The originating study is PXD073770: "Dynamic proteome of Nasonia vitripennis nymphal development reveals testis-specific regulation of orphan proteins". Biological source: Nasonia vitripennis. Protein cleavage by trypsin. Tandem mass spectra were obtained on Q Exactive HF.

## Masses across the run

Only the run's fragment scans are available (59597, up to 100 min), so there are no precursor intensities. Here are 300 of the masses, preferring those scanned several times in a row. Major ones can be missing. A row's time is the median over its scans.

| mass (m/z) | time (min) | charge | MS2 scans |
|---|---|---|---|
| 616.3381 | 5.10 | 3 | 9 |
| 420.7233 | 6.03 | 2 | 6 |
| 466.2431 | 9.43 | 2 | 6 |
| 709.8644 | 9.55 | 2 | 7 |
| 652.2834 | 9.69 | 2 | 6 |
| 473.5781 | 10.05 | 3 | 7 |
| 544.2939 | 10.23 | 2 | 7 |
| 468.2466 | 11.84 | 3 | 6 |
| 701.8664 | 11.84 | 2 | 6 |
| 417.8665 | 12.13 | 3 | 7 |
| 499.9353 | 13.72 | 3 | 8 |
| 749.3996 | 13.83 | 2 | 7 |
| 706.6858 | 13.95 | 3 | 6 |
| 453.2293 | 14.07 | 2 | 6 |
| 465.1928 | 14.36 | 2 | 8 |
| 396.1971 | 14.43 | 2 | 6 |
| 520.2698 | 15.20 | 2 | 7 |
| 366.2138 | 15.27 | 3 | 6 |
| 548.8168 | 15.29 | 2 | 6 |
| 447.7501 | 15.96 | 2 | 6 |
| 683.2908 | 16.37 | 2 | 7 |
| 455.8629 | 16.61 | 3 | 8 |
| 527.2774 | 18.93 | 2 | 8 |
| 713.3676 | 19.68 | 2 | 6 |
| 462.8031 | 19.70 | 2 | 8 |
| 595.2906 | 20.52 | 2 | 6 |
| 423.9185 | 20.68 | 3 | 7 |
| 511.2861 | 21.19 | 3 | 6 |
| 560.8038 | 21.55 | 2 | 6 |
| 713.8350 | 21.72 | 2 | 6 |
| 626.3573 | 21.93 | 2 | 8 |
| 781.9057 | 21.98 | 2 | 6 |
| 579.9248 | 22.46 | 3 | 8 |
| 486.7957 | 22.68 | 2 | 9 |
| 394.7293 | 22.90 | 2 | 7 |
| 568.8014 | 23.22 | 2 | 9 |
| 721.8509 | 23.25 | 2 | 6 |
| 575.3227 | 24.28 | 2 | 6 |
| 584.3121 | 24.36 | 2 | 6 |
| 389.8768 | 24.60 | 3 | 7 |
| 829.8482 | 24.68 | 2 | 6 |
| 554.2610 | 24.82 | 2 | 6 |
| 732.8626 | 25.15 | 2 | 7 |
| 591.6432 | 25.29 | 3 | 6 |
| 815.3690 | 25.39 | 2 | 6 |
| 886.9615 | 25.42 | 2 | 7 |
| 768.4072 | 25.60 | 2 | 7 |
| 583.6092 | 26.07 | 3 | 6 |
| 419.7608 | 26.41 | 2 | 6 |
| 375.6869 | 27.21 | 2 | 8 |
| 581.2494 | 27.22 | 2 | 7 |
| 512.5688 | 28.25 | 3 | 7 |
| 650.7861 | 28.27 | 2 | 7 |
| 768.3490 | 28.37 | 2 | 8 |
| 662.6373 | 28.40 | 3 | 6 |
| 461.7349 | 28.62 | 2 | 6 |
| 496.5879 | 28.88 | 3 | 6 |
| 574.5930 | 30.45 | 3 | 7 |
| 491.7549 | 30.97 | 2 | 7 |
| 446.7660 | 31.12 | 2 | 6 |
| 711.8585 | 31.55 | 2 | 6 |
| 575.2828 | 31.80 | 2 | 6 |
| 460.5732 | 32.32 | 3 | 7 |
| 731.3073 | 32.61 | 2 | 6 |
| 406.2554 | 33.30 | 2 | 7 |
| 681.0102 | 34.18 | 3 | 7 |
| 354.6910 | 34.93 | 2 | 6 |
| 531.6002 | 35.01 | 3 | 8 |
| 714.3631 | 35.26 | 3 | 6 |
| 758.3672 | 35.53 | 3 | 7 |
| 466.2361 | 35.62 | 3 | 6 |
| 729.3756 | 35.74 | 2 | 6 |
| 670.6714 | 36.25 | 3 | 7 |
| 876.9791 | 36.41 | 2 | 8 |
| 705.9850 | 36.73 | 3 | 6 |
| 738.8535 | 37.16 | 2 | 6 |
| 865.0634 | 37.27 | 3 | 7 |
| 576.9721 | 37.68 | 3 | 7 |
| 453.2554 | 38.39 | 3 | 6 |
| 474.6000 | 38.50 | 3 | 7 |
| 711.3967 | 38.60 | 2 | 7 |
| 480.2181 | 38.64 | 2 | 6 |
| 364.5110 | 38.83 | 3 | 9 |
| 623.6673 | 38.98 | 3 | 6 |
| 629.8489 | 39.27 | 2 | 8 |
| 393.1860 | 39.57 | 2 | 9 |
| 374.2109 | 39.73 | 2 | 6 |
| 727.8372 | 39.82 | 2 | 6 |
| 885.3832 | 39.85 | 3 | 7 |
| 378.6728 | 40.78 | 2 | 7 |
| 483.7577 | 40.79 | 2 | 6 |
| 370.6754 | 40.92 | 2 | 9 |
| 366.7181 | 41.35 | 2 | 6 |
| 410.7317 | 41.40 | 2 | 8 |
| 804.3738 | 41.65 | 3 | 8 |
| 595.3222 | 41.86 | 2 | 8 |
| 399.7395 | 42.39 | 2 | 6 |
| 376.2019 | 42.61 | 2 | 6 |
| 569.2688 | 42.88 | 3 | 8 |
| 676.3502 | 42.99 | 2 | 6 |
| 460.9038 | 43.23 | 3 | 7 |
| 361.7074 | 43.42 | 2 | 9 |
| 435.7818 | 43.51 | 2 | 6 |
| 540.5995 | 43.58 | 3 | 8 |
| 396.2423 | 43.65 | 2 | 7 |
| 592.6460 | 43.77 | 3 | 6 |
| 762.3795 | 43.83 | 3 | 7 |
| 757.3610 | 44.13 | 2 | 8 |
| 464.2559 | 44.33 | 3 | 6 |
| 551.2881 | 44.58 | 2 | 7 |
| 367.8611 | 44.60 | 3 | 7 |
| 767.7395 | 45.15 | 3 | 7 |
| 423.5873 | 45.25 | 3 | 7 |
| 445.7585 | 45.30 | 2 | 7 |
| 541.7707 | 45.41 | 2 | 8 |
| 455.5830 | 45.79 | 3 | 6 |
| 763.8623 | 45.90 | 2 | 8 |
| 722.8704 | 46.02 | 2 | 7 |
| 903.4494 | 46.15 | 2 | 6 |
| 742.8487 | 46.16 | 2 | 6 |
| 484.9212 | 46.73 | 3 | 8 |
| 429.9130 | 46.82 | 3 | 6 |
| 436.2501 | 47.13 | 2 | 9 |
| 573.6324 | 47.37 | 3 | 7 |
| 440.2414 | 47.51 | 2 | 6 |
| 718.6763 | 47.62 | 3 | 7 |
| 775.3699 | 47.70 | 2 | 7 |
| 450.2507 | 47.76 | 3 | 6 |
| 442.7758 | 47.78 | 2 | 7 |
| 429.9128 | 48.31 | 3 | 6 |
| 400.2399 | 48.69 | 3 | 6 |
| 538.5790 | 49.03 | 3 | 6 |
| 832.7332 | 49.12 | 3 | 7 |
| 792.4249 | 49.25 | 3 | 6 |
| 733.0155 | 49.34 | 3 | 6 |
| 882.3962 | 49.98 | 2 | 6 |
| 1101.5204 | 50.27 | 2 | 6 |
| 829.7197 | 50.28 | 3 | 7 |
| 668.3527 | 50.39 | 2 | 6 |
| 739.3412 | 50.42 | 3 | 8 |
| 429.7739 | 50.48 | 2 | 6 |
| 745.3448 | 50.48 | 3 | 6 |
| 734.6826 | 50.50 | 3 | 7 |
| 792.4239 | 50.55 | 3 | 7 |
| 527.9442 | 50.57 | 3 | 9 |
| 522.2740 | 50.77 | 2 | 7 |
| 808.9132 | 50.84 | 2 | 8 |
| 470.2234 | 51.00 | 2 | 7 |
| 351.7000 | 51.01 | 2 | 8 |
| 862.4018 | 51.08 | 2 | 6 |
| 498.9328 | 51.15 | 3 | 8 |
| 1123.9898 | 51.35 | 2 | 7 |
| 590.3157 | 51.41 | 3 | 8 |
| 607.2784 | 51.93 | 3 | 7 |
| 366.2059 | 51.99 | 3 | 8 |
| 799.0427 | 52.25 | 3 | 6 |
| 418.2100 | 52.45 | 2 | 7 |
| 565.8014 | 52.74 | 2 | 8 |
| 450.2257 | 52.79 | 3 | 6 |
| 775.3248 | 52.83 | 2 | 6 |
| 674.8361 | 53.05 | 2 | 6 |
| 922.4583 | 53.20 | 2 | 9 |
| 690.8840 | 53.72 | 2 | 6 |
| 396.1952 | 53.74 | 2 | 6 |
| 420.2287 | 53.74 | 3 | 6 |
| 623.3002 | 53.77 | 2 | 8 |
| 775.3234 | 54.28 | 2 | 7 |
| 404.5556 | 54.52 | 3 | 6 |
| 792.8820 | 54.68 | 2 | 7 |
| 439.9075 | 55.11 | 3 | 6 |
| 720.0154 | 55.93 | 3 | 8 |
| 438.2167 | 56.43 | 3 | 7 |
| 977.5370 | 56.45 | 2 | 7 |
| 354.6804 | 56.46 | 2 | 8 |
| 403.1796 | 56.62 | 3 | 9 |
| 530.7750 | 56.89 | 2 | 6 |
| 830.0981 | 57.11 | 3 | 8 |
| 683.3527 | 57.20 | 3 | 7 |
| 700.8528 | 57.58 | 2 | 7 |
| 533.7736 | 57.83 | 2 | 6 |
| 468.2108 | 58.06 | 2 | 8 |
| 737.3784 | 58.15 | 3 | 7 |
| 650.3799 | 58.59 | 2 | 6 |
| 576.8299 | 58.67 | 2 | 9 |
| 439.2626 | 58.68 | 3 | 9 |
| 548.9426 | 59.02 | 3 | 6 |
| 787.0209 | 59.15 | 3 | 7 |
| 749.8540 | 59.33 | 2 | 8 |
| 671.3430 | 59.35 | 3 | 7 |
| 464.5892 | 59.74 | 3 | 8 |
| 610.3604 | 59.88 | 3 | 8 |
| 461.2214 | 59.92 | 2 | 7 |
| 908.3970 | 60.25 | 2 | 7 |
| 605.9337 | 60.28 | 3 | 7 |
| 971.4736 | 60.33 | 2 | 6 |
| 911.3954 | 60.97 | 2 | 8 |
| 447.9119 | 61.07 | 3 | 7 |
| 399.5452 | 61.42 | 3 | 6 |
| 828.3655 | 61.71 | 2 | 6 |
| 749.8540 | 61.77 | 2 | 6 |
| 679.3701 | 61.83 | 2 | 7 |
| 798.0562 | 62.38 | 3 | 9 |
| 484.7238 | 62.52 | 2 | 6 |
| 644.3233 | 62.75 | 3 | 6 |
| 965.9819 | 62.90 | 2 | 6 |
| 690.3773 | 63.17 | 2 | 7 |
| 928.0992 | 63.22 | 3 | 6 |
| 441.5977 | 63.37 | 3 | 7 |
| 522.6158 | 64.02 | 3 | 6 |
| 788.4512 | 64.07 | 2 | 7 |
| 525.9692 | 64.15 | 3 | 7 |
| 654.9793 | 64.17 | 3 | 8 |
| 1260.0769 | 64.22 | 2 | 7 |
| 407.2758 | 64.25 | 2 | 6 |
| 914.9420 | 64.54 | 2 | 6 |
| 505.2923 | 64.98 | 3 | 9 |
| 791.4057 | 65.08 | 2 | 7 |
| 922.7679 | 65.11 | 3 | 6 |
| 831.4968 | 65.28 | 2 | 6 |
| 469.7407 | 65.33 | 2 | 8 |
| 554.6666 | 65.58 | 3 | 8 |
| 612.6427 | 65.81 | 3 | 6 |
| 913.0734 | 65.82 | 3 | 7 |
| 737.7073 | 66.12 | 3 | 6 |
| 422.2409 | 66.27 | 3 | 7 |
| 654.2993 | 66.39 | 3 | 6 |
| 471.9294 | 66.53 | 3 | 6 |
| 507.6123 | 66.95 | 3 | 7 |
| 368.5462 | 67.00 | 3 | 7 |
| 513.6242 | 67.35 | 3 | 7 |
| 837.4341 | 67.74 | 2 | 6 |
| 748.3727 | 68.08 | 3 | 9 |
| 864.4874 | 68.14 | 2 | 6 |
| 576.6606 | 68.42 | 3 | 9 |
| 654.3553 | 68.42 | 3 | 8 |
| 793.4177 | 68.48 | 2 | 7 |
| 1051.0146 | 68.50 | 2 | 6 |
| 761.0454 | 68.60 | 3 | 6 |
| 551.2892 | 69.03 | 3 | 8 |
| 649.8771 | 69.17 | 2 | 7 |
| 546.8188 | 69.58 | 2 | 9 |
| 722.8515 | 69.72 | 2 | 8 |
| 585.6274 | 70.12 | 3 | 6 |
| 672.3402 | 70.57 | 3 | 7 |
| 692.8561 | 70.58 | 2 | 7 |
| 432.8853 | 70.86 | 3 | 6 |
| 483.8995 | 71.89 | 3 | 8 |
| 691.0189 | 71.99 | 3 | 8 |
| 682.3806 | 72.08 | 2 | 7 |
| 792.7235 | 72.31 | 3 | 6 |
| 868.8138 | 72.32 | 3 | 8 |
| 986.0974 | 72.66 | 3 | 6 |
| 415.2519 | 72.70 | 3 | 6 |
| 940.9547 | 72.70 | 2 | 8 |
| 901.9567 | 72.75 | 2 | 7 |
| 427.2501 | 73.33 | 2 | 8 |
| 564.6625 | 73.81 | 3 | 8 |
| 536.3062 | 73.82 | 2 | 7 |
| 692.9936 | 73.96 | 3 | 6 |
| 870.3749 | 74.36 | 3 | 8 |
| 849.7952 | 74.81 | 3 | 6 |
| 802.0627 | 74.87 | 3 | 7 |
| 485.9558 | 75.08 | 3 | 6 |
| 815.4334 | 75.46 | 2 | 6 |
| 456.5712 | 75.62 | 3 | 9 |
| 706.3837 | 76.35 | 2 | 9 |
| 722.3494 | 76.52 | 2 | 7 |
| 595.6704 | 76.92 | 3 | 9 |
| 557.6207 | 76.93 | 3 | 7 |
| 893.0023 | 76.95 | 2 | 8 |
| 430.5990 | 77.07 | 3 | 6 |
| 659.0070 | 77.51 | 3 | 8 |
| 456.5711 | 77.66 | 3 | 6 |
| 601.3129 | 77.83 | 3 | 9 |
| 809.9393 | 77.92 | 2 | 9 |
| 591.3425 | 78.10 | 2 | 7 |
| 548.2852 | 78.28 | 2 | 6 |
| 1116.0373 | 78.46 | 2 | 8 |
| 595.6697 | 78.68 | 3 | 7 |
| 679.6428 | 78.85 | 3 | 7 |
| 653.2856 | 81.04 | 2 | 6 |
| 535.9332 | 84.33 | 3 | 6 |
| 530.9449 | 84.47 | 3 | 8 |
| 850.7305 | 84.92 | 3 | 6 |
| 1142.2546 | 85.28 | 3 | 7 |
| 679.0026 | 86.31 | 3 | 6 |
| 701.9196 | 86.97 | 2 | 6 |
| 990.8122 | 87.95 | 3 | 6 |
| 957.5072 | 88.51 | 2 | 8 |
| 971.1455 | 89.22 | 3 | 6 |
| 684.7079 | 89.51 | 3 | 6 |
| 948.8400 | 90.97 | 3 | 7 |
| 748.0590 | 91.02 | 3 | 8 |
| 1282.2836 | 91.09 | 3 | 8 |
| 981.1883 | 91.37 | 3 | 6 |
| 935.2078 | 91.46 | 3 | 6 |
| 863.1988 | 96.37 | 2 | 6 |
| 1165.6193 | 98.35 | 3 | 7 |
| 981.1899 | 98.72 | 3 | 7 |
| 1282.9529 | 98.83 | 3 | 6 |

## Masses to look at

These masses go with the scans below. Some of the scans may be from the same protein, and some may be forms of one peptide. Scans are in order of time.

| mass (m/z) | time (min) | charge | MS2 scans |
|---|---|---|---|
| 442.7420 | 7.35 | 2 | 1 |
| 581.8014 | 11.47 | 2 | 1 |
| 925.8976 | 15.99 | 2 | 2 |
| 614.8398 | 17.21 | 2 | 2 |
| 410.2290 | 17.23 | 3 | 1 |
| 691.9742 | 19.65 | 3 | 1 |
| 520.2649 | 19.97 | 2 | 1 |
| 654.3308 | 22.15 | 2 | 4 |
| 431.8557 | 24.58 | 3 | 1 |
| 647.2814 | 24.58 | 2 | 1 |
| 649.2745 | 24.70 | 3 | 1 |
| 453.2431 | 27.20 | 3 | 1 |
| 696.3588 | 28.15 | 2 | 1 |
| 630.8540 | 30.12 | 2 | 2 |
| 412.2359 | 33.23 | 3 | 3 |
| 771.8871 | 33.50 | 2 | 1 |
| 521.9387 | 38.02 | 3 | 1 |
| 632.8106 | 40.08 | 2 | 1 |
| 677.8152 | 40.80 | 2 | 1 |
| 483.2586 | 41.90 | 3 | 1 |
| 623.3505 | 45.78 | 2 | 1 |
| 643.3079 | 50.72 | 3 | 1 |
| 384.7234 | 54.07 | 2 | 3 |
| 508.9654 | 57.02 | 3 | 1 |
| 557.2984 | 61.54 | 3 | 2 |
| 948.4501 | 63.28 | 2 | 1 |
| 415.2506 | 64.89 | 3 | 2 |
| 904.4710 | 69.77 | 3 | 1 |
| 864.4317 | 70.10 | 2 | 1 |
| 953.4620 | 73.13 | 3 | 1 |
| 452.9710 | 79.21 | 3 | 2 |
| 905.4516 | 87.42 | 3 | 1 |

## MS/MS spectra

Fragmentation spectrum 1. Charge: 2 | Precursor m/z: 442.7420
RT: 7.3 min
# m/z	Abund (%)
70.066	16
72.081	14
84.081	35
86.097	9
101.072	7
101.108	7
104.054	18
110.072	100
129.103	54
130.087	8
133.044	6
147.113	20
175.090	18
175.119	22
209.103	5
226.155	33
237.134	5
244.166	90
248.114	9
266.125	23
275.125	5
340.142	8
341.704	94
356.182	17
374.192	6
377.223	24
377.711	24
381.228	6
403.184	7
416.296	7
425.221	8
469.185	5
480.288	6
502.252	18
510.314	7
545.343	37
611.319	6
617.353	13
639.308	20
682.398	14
Interpreted peaks: 84.081 K-NH3 immonium | 86.097 L/I immonium | 101.108 K immonium | 104.054 M immonium | 110.072 H immonium | 175.090 a2 | 175.119 y1 | 209.103 internal AH | 340.142 b3 | 341.704 y5++ | 377.223 y6++ | 416.296 y3 | 469.185 b4 | 545.343 y4 | 682.398 y5
Assignment: MAHELKR, probability 99%

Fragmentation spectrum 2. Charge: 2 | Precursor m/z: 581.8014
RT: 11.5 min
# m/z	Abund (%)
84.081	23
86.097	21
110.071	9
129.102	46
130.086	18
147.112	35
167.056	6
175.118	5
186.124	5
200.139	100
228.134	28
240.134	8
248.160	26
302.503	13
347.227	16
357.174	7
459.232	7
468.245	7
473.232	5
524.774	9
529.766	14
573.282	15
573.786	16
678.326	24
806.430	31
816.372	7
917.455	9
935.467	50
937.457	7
Interpreted peaks: 84.081 K-NH3 immonium | 86.097 L/I immonium | 129.102 y1-H2O | 130.086 y1-NH3 | 147.112 y1 | 200.139 a2 | 228.134 b2 | 248.160 y2 | 347.227 y3 | 357.174 b3 | 459.232 y8-H2O++ | 468.245 y8++ | 524.774 y9++ | 573.282 parent-NH3++ | 573.786 parent-NH3++ isotope | 678.326 y6 | 806.430 y7 | 816.372 b7 | 917.455 y8-H2O | 935.467 y8
Assignment: NIEKSEDVTK, probability 99%

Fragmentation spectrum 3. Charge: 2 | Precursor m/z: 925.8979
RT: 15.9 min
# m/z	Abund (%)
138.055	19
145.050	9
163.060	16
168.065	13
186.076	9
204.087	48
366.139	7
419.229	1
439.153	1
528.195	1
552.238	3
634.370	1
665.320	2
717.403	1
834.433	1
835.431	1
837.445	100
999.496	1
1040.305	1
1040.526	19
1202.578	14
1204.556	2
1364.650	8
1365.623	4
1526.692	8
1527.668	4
Interpreted peaks: 552.238 y4 | 665.320 y5
Assignment: TDFQYASEPM[Oxidation]LDFDR, probability 60%

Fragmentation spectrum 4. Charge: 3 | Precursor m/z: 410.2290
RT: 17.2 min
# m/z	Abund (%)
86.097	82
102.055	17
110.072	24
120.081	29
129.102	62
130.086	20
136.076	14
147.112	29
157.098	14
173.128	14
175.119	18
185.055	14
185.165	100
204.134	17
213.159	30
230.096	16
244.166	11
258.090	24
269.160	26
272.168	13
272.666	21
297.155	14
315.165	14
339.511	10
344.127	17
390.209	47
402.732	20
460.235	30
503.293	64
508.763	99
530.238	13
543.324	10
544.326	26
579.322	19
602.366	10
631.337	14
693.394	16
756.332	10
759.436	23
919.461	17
Interpreted peaks: 86.097 L/I immonium | 102.055 E immonium | 129.102 y1-H2O | 130.086 y1-NH3 | 147.112 y1 | 185.165 a2 | 204.134 y2 | 213.159 b2 | 230.096 internal PC[Carbamidomethyl]-CO | 258.090 internal PC[Carbamidomethyl] | 315.165 y3-NH3 | 339.511 y9+++ | 460.235 y8++ | 508.763 y9++ | 631.337 y6 | 759.436 y7 | 919.461 y8
Assignment: VLPC[Carbamidomethyl]KEAVQGK, probability 99%

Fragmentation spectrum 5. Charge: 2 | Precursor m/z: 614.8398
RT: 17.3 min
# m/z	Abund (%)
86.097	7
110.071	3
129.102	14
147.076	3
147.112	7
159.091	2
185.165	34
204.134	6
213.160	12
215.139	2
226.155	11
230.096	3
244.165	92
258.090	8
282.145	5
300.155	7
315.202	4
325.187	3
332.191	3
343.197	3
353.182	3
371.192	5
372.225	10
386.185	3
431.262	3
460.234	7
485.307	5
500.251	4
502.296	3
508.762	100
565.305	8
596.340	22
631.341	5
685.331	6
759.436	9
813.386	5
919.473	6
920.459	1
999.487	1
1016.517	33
Same neutral mass as scan 4, at another charge and at about the same time. Shared peaks include scan 4's b2, y1, y2, y6, y7, y8, y8++ and y9++.
Interpreted peaks: 86.097 L/I immonium | 129.102 y1-H2O | 147.112 y1 | 185.165 a2 | 204.134 y2 | 213.160 b2 | 230.096 internal PC[Carbamidomethyl]-CO | 258.090 internal PC[Carbamidomethyl] | 282.145 internal EAV-H2O | 300.155 internal EAV | 332.191 y3 | 386.185 internal PC[Carbamidomethyl]K | 431.262 y4 | 460.234 y8++ | 500.251 y9-NH3++ | 502.296 y5 | 508.762 y9++ | 565.305 y10++ | 631.341 y6 | 685.331 internal PC[Carbamidomethyl]KEAV | 759.436 y7 | 919.473 y8 | 999.487 y9-NH3 | 1016.517 y9
Assignment: VLPC[Carbamidomethyl]KEAVQGK, probability 99%

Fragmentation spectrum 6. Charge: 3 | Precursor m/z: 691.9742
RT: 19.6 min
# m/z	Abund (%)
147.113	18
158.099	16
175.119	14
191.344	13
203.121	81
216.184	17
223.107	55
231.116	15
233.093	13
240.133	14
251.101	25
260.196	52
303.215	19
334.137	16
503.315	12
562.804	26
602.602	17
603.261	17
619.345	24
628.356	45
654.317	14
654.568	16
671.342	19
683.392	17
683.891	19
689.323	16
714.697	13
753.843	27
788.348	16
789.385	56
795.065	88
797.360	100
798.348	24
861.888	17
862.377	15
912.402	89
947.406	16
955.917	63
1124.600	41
Interpreted peaks: 147.113 y1 | 223.107 a2 | 233.093 b2-H2O | 251.101 b2 | 303.215 y2 | 334.137 b3-H2O | 689.323 y11++ | 753.843 y12++ | 788.348 y13-H2O++ | 797.360 y13++ | 861.888 y14++ | 912.402 y15++ | 947.406 y16-NH3++ | 955.917 y16++
Assignment: YSTESEDEAC[Carbamidomethyl]LNKEDRK, probability 99%

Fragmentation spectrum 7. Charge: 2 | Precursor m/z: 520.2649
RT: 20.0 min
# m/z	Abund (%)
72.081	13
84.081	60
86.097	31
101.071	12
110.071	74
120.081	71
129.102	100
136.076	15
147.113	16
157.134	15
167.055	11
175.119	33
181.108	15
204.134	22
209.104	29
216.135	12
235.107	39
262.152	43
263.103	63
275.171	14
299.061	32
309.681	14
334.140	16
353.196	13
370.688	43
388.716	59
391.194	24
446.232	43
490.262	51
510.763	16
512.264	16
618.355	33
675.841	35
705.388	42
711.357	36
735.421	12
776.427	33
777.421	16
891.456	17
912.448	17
Interpreted peaks: 72.081 V immonium | 84.081 K-NH3 immonium | 120.081 F immonium | 175.119 y1 | 216.135 internal SK | 235.107 a2 | 262.152 y2 | 263.103 b2 | 309.681 y5++ | 334.140 b3 | 353.196 y6++ | 388.716 y7++ | 391.194 y3 | 446.232 y8++ | 490.262 y4 | 510.763 parent-H2O++ | 618.355 y5 | 705.388 y6 | 776.427 y7 | 891.456 y8
Assignment: FDASKVESR with an M+1 precursor, probability 99%

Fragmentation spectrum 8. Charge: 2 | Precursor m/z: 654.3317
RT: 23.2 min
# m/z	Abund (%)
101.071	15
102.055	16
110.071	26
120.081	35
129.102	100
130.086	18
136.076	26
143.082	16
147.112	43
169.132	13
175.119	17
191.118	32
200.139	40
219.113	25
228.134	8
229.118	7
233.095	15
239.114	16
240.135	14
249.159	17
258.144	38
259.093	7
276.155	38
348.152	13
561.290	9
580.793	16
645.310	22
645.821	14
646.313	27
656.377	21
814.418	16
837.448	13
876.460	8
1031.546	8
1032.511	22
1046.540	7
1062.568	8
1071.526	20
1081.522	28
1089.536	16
Interpreted peaks: 101.071 Q immonium | 102.055 E immonium | 120.081 F immonium | 129.102 y1-H2O | 130.086 y1-NH3 | 147.112 y1 | 191.118 a2 | 200.139 internal AK | 219.113 b2 | 229.118 internal LD | 258.144 y2-H2O | 259.093 internal EE | 276.155 y2 | 348.152 b3 | 580.793 y10++ | 1071.526 y9-H2O | 1089.536 y9
Assignment: FAEEQAKLDEK, probability 90%

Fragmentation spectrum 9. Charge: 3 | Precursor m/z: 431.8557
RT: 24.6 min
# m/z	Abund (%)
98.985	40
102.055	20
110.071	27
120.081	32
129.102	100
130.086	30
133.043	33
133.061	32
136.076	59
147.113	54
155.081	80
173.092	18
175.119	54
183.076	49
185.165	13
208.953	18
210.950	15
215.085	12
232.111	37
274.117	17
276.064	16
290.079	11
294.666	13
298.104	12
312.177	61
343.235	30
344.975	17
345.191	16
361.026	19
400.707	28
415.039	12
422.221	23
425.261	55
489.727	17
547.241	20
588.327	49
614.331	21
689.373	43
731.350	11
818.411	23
Interpreted peaks: 102.055 a1 | 110.071 H immonium | 133.043 C(cam) immonium | 136.076 Y immonium | 173.092 a2 | 175.119 y1 | 183.076 b2-H2O | 276.064 internal DC[Carbamidomethyl] | 290.079 internal C[Carbamidomethyl]E | 294.666 y4++ | 298.104 b3-H2O | 312.177 y2 | 345.191 y5++ | 400.707 y6-H2O++ | 425.261 y3 | 489.727 y7++ | 547.241 y8++ | 588.327 y4 | 689.373 y5 | 818.411 y6
Assignment: EADC[Carbamidomethyl]ETYLHR, probability 99%

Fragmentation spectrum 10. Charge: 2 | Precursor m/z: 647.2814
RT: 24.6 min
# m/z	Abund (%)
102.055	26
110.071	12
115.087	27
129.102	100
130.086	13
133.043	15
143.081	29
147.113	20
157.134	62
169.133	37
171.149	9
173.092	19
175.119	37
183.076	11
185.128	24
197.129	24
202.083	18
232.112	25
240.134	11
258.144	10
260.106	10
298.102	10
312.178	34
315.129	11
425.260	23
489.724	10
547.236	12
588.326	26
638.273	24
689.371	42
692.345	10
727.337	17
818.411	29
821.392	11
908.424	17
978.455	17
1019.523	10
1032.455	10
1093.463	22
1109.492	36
Same neutral mass as scan 9, at another charge and at about the same time. Recurring here: scan 9's y1, y2, y3, y4, y5, y6, y7++ and y8++.
Interpreted peaks: 102.055 a1 | 110.071 H immonium | 133.043 C(cam) immonium | 173.092 a2 | 175.119 y1 | 183.076 b2-H2O | 298.102 b3-H2O | 312.178 y2 | 425.260 y3 | 489.724 y7++ | 547.236 y8++ | 588.326 y4 | 638.273 parent-H2O++ | 689.371 y5 | 818.411 y6 | 978.455 y7 | 1093.463 y8
Assignment: EADC[Carbamidomethyl]ETYLHR, probability 99%

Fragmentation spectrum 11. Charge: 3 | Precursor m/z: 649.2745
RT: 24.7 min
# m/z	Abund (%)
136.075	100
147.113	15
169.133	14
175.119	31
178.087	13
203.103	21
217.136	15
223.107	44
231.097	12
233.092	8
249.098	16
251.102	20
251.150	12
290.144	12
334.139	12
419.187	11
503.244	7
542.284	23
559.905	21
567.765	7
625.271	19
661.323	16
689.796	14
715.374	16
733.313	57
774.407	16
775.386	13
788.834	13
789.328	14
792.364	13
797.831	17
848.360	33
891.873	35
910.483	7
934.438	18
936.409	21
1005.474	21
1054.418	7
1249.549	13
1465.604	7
Compared with scan 6, this peptide measures about 128.10 Da lighter. The peaks in common include scan 6's b2. Shifted by that mass, divided by the ion's charge: that scan's y2 to 175.119 (y1 here), y11++ to 625.271 (y10++ here), y12++ to 689.796 (y11++ here), y13++ to 733.313 (y12++ here), y14++ to 797.831 (y13++ here).
Interpreted peaks: 136.075 Y immonium | 175.119 y1 | 203.103 internal TE-CO | 223.107 a2 | 231.097 internal TE | 233.092 b2-H2O | 251.102 b2 | 290.144 y2 | 334.139 b3-H2O | 419.187 y3 | 503.244 y8++ | 567.765 y9++ | 625.271 y10++ | 661.323 y5 | 689.796 y11++ | 733.313 y12++ | 774.407 y6 | 788.834 y13-H2O++ | 789.328 y13-NH3++ | 797.831 y13++ | 848.360 y14++ | 891.873 y15++ | 934.438 y7 | 1005.474 y8 | 1249.549 y10 | 1465.604 y12
Assignment: YSTESEDEAC[Carbamidomethyl]LNKEDR, probability 99%

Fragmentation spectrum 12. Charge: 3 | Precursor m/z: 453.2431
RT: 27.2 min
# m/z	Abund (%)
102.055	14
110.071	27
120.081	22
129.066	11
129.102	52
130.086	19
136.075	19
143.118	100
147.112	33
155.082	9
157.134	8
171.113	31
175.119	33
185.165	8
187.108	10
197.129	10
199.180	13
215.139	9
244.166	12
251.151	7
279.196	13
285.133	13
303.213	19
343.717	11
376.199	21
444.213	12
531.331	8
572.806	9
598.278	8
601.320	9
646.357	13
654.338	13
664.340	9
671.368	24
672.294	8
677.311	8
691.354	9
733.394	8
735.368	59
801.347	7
Interpreted peaks: 102.055 E immonium | 175.119 y1 | 279.196 y4++ | 343.717 y5++ | 572.806 y9++ | 672.294 b6 | 801.347 b7
Assignment: GREEAEELLRR, probability 75%

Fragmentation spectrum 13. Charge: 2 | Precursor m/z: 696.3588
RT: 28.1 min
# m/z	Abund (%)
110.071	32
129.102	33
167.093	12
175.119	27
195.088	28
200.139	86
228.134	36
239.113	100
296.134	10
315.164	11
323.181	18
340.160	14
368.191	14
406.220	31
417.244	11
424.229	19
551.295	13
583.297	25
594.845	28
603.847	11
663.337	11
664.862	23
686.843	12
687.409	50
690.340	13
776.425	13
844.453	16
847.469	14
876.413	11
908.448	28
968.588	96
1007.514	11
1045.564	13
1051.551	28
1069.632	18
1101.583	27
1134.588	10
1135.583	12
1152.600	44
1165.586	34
Interpreted peaks: 110.071 H immonium | 175.119 y1 | 239.113 b2 | 296.134 internal HTG | 340.160 b3 | 424.229 y8++ | 663.337 y6 | 686.843 parent-H2O++ | 776.425 y7 | 847.469 y8 | 1051.551 y10 | 1134.588 y11-H2O | 1135.583 y11-NH3 | 1152.600 y11
Assignment: THTGFAIAQTTSR with an M+1 precursor, probability 99%

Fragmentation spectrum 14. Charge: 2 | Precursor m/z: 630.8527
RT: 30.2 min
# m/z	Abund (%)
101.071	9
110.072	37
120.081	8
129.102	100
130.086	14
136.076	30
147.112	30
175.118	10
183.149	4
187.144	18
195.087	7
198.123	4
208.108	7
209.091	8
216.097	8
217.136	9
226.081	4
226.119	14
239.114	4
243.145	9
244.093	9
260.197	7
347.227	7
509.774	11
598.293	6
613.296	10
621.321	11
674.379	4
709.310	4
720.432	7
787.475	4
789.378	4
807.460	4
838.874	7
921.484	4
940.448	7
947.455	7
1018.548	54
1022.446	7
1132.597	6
Interpreted peaks: 129.102 y1-H2O | 130.086 y1-NH3 | 136.076 Y immonium | 147.112 y1 | 226.119 b2-NH3 | 243.145 b2 | 260.197 y2 | 347.227 y3 | 720.432 y6 | 807.460 y7 | 1018.548 y9 | 1132.597 y10
Assignment: KNPNSPLYSIK, probability 99%

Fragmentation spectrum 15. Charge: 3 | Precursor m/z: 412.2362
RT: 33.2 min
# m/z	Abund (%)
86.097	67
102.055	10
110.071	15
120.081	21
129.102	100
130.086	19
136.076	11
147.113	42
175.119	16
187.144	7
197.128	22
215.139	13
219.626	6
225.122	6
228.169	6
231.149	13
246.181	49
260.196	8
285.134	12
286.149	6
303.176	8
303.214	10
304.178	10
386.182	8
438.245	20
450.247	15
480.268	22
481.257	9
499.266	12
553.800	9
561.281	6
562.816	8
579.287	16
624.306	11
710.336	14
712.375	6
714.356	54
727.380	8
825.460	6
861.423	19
Interpreted peaks: 120.081 F immonium | 129.102 y1-H2O | 130.086 y1-NH3 | 147.113 y1 | 228.169 y2-H2O | 246.181 y2 | 480.268 y8++ | 553.800 y9++ | 714.356 internal PTRPFD
Assignment: KFPTRPFDVK, probability 90%

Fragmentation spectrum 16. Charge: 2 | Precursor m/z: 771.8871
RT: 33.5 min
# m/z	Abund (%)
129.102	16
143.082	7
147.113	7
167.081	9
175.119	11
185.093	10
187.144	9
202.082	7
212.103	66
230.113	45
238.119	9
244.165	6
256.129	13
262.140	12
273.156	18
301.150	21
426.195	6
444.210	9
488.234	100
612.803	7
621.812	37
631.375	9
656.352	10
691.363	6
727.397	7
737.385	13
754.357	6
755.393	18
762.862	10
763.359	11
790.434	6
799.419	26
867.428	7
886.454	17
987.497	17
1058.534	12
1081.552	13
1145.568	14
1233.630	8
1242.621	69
Interpreted peaks: 129.102 y1-H2O | 143.082 internal AA | 147.113 y1 | 167.081 internal PS-H2O | 185.093 internal PS | 212.103 b3-H2O | 230.113 b3 | 238.119 internal APS-H2O | 256.129 internal APS | 262.140 y2 | 273.156 a4 | 301.150 b4 | 444.210 internal PSATS | 488.234 y4 | 612.803 y12-H2O++ | 621.812 y12++ | 799.419 y7 | 886.454 y8 | 987.497 y9 | 1058.534 y10 | 1145.568 y11 | 1242.621 y12
Assignment: ASAAPSATSPTIPEDK, probability 99%

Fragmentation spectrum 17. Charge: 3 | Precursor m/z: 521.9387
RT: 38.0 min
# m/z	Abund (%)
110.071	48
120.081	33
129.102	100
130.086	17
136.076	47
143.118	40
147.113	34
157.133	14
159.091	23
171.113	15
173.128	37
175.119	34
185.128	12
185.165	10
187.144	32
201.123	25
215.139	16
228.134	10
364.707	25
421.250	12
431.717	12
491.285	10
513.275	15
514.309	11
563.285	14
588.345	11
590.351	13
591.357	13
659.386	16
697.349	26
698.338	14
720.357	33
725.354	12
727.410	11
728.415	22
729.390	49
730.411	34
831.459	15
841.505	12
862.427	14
Interpreted peaks: 110.071 H immonium | 120.081 F immonium | 143.118 a2 | 171.113 b2 | 175.119 y1 | 228.134 b3 | 431.717 y7++ | 697.349 y12++ | 862.427 y7
Assignment: AVGVEFVHDGQLHR, probability 90%

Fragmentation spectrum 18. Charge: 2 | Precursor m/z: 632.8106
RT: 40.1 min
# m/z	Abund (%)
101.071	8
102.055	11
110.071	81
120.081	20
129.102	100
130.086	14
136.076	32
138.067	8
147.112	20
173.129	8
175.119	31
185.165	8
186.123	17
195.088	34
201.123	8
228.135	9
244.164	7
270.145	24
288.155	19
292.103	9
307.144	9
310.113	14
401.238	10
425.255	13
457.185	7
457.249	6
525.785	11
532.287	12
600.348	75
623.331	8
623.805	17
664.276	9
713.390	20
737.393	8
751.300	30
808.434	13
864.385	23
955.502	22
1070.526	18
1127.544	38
Interpreted peaks: 101.071 Q immonium | 110.071 H immonium | 120.081 F immonium | 175.119 y1 | 195.088 b2 | 292.103 b3-H2O | 310.113 b3 | 457.185 b4 | 532.287 y4-NH3 | 623.805 parent-H2O++ | 737.393 y6 | 808.434 y7 | 955.502 y8 | 1070.526 y9 | 1127.544 y10
Assignment: HGDFATSFVQR, probability 90%

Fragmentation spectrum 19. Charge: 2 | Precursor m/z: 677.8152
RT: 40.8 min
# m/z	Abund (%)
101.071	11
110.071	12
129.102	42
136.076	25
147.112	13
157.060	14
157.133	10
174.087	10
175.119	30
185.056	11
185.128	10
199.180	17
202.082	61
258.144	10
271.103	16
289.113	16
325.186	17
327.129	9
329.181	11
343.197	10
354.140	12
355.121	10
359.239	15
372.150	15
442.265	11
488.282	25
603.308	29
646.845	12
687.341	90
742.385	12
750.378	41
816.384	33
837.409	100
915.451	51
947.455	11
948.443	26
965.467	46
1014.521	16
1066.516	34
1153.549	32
Interpreted peaks: 101.071 Q immonium | 157.133 internal AL-CO | 174.087 a2 | 175.119 y1 | 185.056 b2-NH3 | 185.128 internal AL | 202.082 b2 | 271.103 b3-H2O | 289.113 b3 | 359.239 y3 | 372.150 b4-H2O | 488.282 y4 | 603.308 y5 | 750.378 y6 | 837.409 y7 | 947.455 y8-H2O | 948.443 y8-NH3 | 965.467 y8 | 1066.516 y9 | 1153.549 y10
Assignment: SNSTQSFDEALR, probability 99%

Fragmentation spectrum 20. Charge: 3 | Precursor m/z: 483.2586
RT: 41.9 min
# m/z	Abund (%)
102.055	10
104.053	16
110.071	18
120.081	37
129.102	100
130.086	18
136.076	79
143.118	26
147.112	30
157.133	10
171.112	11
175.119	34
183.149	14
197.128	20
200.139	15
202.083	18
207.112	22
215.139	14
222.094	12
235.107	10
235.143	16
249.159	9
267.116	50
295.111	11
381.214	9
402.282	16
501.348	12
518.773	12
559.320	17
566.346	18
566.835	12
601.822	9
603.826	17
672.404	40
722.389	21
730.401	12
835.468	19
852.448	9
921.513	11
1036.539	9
Interpreted peaks: 104.053 M immonium | 129.102 y1-H2O | 130.086 y1-NH3 | 136.076 Y immonium | 147.112 y1 | 200.139 y2-H2O | 202.083 b2 | 381.214 y3 | 722.389 y6 | 921.513 y8
Assignment: SNDPLAKPMIYAK, probability 90%

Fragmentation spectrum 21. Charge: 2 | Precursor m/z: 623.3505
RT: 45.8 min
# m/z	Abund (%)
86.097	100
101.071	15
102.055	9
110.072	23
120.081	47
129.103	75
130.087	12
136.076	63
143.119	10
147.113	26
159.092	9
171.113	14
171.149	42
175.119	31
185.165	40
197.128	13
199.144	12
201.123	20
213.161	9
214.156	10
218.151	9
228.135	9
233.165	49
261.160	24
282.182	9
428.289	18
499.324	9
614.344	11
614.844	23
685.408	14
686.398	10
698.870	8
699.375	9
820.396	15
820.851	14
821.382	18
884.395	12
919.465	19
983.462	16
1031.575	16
Interpreted peaks: 86.097 L/I immonium | 102.055 E immonium | 136.076 Y immonium | 175.119 y1 | 614.344 parent-H2O++ | 614.844 parent-NH3++ | 699.375 y6-NH3
Assignment: RPYLGEIIER, probability 55%

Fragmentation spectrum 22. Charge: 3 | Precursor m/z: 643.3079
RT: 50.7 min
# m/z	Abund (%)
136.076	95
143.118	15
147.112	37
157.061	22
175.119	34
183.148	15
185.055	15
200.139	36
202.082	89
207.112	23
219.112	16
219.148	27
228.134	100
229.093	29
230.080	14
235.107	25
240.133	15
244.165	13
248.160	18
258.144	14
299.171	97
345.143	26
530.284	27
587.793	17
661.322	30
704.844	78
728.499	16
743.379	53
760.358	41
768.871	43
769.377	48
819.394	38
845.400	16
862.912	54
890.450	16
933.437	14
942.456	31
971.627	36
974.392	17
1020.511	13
Interpreted peaks: 175.119 y1 | 185.055 b2-NH3 | 202.082 b2 | 530.284 y10++ | 587.793 y11++ | 661.322 y12++ | 704.844 y13++ | 760.358 y14-NH3++ | 768.871 y14++ | 769.377 y14++ isotope | 819.394 y15++ | 862.912 y16++
Assignment: SNSTQSFDEALREAGASR with an M+2 precursor, probability 90%

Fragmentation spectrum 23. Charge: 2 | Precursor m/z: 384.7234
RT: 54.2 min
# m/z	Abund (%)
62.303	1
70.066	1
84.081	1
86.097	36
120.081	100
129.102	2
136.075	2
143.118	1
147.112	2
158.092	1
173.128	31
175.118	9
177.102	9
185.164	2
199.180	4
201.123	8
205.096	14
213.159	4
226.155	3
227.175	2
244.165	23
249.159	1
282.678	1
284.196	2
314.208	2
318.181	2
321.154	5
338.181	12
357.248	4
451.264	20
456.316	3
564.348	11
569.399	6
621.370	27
Interpreted peaks: nothing assigned
Assignment: no confident match

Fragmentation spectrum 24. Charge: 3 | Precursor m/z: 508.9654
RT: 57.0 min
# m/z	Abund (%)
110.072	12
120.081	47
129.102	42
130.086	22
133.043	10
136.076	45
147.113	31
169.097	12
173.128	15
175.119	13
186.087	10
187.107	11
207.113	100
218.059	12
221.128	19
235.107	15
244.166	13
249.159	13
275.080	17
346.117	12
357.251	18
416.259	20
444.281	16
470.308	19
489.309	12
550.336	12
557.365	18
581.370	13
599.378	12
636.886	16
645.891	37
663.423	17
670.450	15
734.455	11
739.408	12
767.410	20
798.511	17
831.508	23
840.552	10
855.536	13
Interpreted peaks: 110.072 H immonium | 120.081 F immonium | 129.102 y1-H2O | 130.086 y1-NH3 | 147.113 y1 | 207.113 a2 | 235.107 b2 | 489.309 y8++ | 581.370 y10++ | 599.378 y5 | 636.886 y11-H2O++ | 645.891 y11++ | 840.552 y7
Assignment: SFEALHLKPELLK, probability 99%

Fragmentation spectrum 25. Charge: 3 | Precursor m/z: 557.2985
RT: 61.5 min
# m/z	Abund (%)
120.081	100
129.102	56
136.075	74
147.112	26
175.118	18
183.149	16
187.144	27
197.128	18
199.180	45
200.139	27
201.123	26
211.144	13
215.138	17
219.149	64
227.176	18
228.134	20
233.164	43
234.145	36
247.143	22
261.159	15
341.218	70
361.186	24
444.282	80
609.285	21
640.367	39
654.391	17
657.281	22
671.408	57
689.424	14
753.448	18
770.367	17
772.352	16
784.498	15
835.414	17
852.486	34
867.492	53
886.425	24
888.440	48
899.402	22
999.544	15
Interpreted peaks: 129.102 y1-H2O | 136.075 Y immonium | 147.112 y1 | 234.145 y2 | 444.282 y4 | 609.285 b5 | 671.408 y6 | 772.352 b6 | 784.498 y7
Assignment: DTKYTYNINLPISK, probability 99%
Probable second peptide in the scan: FVNLGIEPPK (2+), giving 247.143 b2 | 341.218 y3 | 361.186 b3 | 640.367 y6 | 753.448 y7 | 867.492 y8

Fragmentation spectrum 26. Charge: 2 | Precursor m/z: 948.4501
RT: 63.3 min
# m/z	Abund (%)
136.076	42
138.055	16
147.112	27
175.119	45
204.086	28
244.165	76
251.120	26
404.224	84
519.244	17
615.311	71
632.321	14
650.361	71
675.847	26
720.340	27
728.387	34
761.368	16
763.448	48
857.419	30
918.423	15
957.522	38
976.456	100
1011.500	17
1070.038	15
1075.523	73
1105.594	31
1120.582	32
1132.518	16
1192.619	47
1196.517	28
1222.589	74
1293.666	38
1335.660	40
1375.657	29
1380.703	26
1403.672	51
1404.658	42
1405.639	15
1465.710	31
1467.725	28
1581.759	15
Interpreted peaks: 147.112 y1 | 519.244 y4 | 632.321 y5 | 761.368 y6 | 976.456 y8 | 1075.523 y9 | 1222.589 y10 | 1335.660 y11
Assignment: GSTGEELFVSQELNEEK, probability 99%

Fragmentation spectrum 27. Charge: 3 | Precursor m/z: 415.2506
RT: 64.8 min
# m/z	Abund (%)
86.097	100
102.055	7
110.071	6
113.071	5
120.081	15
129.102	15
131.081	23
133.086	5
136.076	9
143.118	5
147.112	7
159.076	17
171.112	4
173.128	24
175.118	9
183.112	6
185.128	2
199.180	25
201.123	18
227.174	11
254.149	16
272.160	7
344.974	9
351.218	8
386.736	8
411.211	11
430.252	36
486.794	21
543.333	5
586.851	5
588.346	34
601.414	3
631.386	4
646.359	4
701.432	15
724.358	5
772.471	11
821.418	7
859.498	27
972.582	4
Interpreted peaks: 86.097 L/I immonium | 131.081 a2 | 143.118 internal IG-CO | 159.076 b2 | 171.112 internal IG | 173.128 internal SL-CO | 175.118 y1 | 183.112 internal SL-H2O | 185.128 internal AI | 199.180 internal LL-CO | 201.123 internal SL | 227.174 internal LL | 254.149 b3-H2O | 272.160 b3 | 351.218 y6++ | 386.736 y7++ | 430.252 y8++ | 486.794 y9++ | 543.333 y10++ | 586.851 y11++ | 588.346 y5 | 701.432 y6 | 772.471 y7 | 859.498 y8 | 972.582 y9
Assignment: ASLLSAIGDKLR, probability 99%

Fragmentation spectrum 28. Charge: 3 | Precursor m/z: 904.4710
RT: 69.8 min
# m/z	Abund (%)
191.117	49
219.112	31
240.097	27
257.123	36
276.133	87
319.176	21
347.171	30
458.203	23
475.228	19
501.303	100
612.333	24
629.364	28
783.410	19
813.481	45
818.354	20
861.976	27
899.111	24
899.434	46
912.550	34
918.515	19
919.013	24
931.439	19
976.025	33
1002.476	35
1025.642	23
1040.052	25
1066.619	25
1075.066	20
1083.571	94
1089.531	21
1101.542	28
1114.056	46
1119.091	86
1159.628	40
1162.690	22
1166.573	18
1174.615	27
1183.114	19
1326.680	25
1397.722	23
Interpreted peaks: 191.117 a2 | 219.112 b2 | 257.123 internal GAQ | 276.133 b3 | 319.176 a4 | 347.171 b4 | 458.203 b5-NH3 | 475.228 b5 | 501.303 y5 | 612.333 y6-NH3 | 629.364 y6 | 813.481 y8 | 861.976 y16++ | 912.550 y9 | 918.515 y17++ | 919.013 y17++ isotope | 976.025 y18++ | 1025.642 y10 | 1040.052 y19++ | 1075.066 y20-NH3++ | 1083.571 y20++ | 1119.091 y21++ | 1162.690 y11 | 1174.615 y22-NH3++
Assignment: AFGAQASQDLTEQTTHLVAIQPGTVK, probability 99%

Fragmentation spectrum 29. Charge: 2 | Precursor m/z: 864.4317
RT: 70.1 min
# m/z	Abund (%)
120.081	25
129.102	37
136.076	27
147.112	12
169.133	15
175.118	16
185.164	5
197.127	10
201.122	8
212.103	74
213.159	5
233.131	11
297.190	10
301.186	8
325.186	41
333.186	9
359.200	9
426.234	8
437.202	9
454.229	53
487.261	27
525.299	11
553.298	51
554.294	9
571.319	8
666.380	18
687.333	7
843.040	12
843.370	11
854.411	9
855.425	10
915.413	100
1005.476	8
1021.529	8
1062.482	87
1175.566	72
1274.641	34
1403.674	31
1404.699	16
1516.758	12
Interpreted peaks: 120.081 F immonium | 175.118 y1 | 185.164 internal VI-CO | 212.103 b2 | 213.159 internal VI | 297.190 a3 | 325.186 b3 | 359.200 y3 | 426.234 a4 | 437.202 b4-NH3 | 454.229 b4 | 487.261 y4 | 525.299 a5 | 553.298 b5 | 666.380 b6 | 855.425 parent-H2O++ | 915.413 y8 | 1062.482 y9 | 1175.566 y10 | 1274.641 y11 | 1403.674 y12 | 1516.758 y13
Assignment: PNIEVIFPSEDQPSR, probability 99%

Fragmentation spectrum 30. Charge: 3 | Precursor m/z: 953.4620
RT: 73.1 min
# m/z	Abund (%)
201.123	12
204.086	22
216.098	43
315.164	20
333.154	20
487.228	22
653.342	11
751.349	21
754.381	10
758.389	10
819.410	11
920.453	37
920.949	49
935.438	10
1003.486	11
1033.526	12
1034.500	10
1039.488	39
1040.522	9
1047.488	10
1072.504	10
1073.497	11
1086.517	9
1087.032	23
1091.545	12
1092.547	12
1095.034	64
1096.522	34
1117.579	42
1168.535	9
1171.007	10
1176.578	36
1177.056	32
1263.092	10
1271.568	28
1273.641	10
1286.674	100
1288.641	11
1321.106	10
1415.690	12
Interpreted peaks: 315.164 internal TNV | 333.154 b3 | 487.228 b5-H2O | 754.381 y6 | 1086.517 y20-NH3++ | 1095.034 y20++ | 1117.579 y9 | 1176.578 y21++
Assignment: NAFTAYPSGGPSQFTNVYSINLEHNK with an M+2 precursor, probability 60%

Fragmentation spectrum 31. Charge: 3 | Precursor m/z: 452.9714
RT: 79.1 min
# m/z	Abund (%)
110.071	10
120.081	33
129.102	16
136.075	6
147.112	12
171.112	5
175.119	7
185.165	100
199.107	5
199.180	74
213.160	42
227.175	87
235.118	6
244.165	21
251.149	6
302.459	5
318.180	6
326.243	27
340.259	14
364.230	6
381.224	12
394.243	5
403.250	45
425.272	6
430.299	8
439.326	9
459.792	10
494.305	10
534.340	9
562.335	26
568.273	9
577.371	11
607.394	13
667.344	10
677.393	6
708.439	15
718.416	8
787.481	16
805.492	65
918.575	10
Interpreted peaks: 110.071 H immonium | 129.102 y1-H2O | 147.112 y1 | 171.112 internal PT-CO | 185.165 a2 | 199.107 internal PT | 199.180 internal IL-CO | 213.160 b2 | 227.175 internal IL | 235.118 internal HP | 244.165 y2 | 251.149 internal LH | 326.243 b3 | 340.259 internal ILI | 381.224 y3 | 394.243 y7-H2O++ | 403.250 y7++ | 425.272 internal IIPT | 439.326 b4 | 459.792 y8++ | 494.305 y4 | 562.335 internal PTILH | 607.394 y5 | 708.439 y6 | 787.481 y7-H2O | 805.492 y7 | 918.575 y8
Assignment: VILIIPTILHPK, probability 99%

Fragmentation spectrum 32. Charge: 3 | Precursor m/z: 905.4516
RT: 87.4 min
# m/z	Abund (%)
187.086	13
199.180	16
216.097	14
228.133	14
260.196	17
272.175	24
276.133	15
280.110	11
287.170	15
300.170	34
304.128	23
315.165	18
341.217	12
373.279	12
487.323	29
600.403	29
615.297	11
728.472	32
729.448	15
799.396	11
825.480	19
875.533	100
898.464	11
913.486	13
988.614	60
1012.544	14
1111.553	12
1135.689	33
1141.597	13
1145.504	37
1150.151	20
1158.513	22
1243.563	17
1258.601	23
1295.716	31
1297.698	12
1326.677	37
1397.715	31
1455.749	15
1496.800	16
Interpreted peaks: 216.097 internal NT | 228.133 internal IN | 260.196 y2 | 272.175 a2 | 276.133 internal FQ | 300.170 b2 | 341.217 internal INL | 373.279 y3 | 487.323 y4 | 600.403 y5 | 728.472 y6 | 875.533 y7 | 988.614 y8 | 1135.689 y9 | 1145.504 b9 | 1258.601 b10 | 1295.716 y10 | 1455.749 y11
Assignment: LWNTEKEDELC[Carbamidomethyl]C[Carbamidomethyl]FLFQINLLK with an M+1 precursor, probability 99%

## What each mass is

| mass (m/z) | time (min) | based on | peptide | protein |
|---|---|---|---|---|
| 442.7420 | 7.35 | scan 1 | MAHELKR | Tumor protein D54 (A0A7M7QHS8) |
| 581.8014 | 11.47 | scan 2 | NIEKSEDVTK | RNA polymerase II subunit A C-terminal domain phosphatase (A0A7M7QSE5) |
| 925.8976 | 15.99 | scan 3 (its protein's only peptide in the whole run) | TDFQYASEPM[Oxidation]LDFDR (uncertain) | Ionotropic receptor 75a N-terminal domain-containing protein (A0A7M7Q203), if the peptide is right (rests on one peptide) |
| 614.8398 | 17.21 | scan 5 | VLPC[Carbamidomethyl]KEAVQGK | MD-2-related lipid-recognition domain-containing protein (A0A7M7TA07) |
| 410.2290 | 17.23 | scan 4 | VLPC[Carbamidomethyl]KEAVQGK | MD-2-related lipid-recognition domain-containing protein (A0A7M7TA07) |
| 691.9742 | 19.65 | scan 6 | YSTESEDEAC[Carbamidomethyl]LNKEDRK | Glucose-methanol-choline oxidoreductase N-terminal domain-containing protein (A0A7M7G9C6) |
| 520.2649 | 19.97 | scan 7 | FDASKVESR with an M+1 precursor | MD-2-related lipid-recognition domain-containing protein (A0A7M7TA07) |
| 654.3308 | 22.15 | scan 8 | FAEEQAKLDEK | RNA helicase (A0A7M7QBS9) |
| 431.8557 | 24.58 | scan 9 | EADC[Carbamidomethyl]ETYLHR | RNA helicase (A0A7M7QBS9) |
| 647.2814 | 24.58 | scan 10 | EADC[Carbamidomethyl]ETYLHR | RNA helicase (A0A7M7QBS9) |
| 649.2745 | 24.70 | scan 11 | YSTESEDEAC[Carbamidomethyl]LNKEDR | Glucose-methanol-choline oxidoreductase N-terminal domain-containing protein (A0A7M7G9C6) |
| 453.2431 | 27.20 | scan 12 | GREEAEELLRR (uncertain) | 1-phosphatidylinositol 4,5-bisphosphate phosphodiesterase gamma (A0A7M7GEN5), if the peptide is right |
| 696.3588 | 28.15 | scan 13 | THTGFAIAQTTSR with an M+1 precursor | Glucose-methanol-choline oxidoreductase N-terminal domain-containing protein (A0A7M7G9C6) |
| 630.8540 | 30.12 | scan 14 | KNPNSPLYSIK | RNA helicase (A0A7M7QBS9) |
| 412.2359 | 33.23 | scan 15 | KFPTRPFDVK | MD-2-related lipid-recognition domain-containing protein (A0A7M7TA07) |
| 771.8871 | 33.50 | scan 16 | ASAAPSATSPTIPEDK | Tumor protein D54 (A0A7M7QHS8) |
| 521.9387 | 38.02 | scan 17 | AVGVEFVHDGQLHR | Glucose-methanol-choline oxidoreductase N-terminal domain-containing protein (A0A7M7G9C6) |
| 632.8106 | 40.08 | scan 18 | HGDFATSFVQR | 5-oxoprolinase (A0A7M7Q4H5) |
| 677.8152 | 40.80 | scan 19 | SNSTQSFDEALR | Tumor protein D54 (A0A7M7QHS8) |
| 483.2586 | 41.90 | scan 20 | SNDPLAKPMIYAK | Glucose-methanol-choline oxidoreductase N-terminal domain-containing protein (A0A7M7G9C6) |
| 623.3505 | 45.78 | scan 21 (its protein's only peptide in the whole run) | RPYLGEIIER (uncertain) | GPR158/179 extracellular domain-containing protein (A0A7M7G419), if the peptide is right (rests on one peptide) |
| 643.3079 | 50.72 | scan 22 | SNSTQSFDEALREAGASR with an M+2 precursor | Tumor protein D54 (A0A7M7QHS8) |
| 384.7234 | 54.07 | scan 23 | unknown | - |
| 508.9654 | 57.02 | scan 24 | SFEALHLKPELLK | RNA helicase (A0A7M7QBS9) |
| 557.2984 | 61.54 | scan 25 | DTKYTYNINLPISK | MD-2-related lipid-recognition domain-containing protein (A0A7M7TA07) |
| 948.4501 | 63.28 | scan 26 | GSTGEELFVSQELNEEK | 5-oxoprolinase (A0A7M7Q4H5) |
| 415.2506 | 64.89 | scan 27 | ASLLSAIGDKLR | Tumor susceptibility gene 101 protein (A0A7M7M2M7) |
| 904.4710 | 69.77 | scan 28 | AFGAQASQDLTEQTTHLVAIQPGTVK | RNA polymerase II subunit A C-terminal domain phosphatase (A0A7M7QSE5) |
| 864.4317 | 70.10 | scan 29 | PNIEVIFPSEDQPSR | RNA polymerase II subunit A C-terminal domain phosphatase (A0A7M7QSE5) |
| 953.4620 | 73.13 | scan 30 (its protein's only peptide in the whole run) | NAFTAYPSGGPSQFTNVYSINLEHNK with an M+2 precursor (uncertain) | Leucine-rich repeat protein soc-2 homolog (A0A7M7G5D0), if the peptide is right (rests on one peptide) |
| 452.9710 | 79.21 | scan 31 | VILIIPTILHPK | Glucose-methanol-choline oxidoreductase N-terminal domain-containing protein (A0A7M7G9C6) |
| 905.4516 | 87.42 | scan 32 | LWNTEKEDELC[Carbamidomethyl]C[Carbamidomethyl]FLFQINLLK with an M+1 precursor | MD-2-related lipid-recognition domain-containing protein (A0A7M7TA07) |

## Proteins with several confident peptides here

- Scans 1, 16, 19 and 22: 4 peptides of Tumor protein D54 (A0A7M7QHS8). These scans cover residues 191-197, 305-322 and 324-339 of its 342 residues.
- Scans 2, 28 and 29: 3 peptides of RNA polymerase II subunit A C-terminal domain phosphatase (A0A7M7QSE5). These scans cover residues 2-16, 372-381 and 533-558 of its 783 residues.
- Scans 4, 5, 7, 15, 25 and 32: 5 peptides of MD-2-related lipid-recognition domain-containing protein (A0A7M7TA07). These scans cover residues 46-56, 76-84, 115-138 and 141-161 of its 161 residues.
- Scans 6, 11, 13, 17, 20 and 31: 6 peptides of Glucose-methanol-choline oxidoreductase N-terminal domain-containing protein (A0A7M7G9C6). These scans cover residues 115-131, 235-247, 287-300, 437-448 and 457-469 of its 601 residues.
- Scans 8, 9, 10, 14 and 24: 4 peptides of RNA helicase (A0A7M7QBS9). These scans cover residues 11-21, 79-102 and 414-423 of its 476 residues.
- Scans 18 and 26: 2 peptides of 5-oxoprolinase (A0A7M7Q4H5). These scans cover residues 156-172 and 606-616 of its 1287 residues.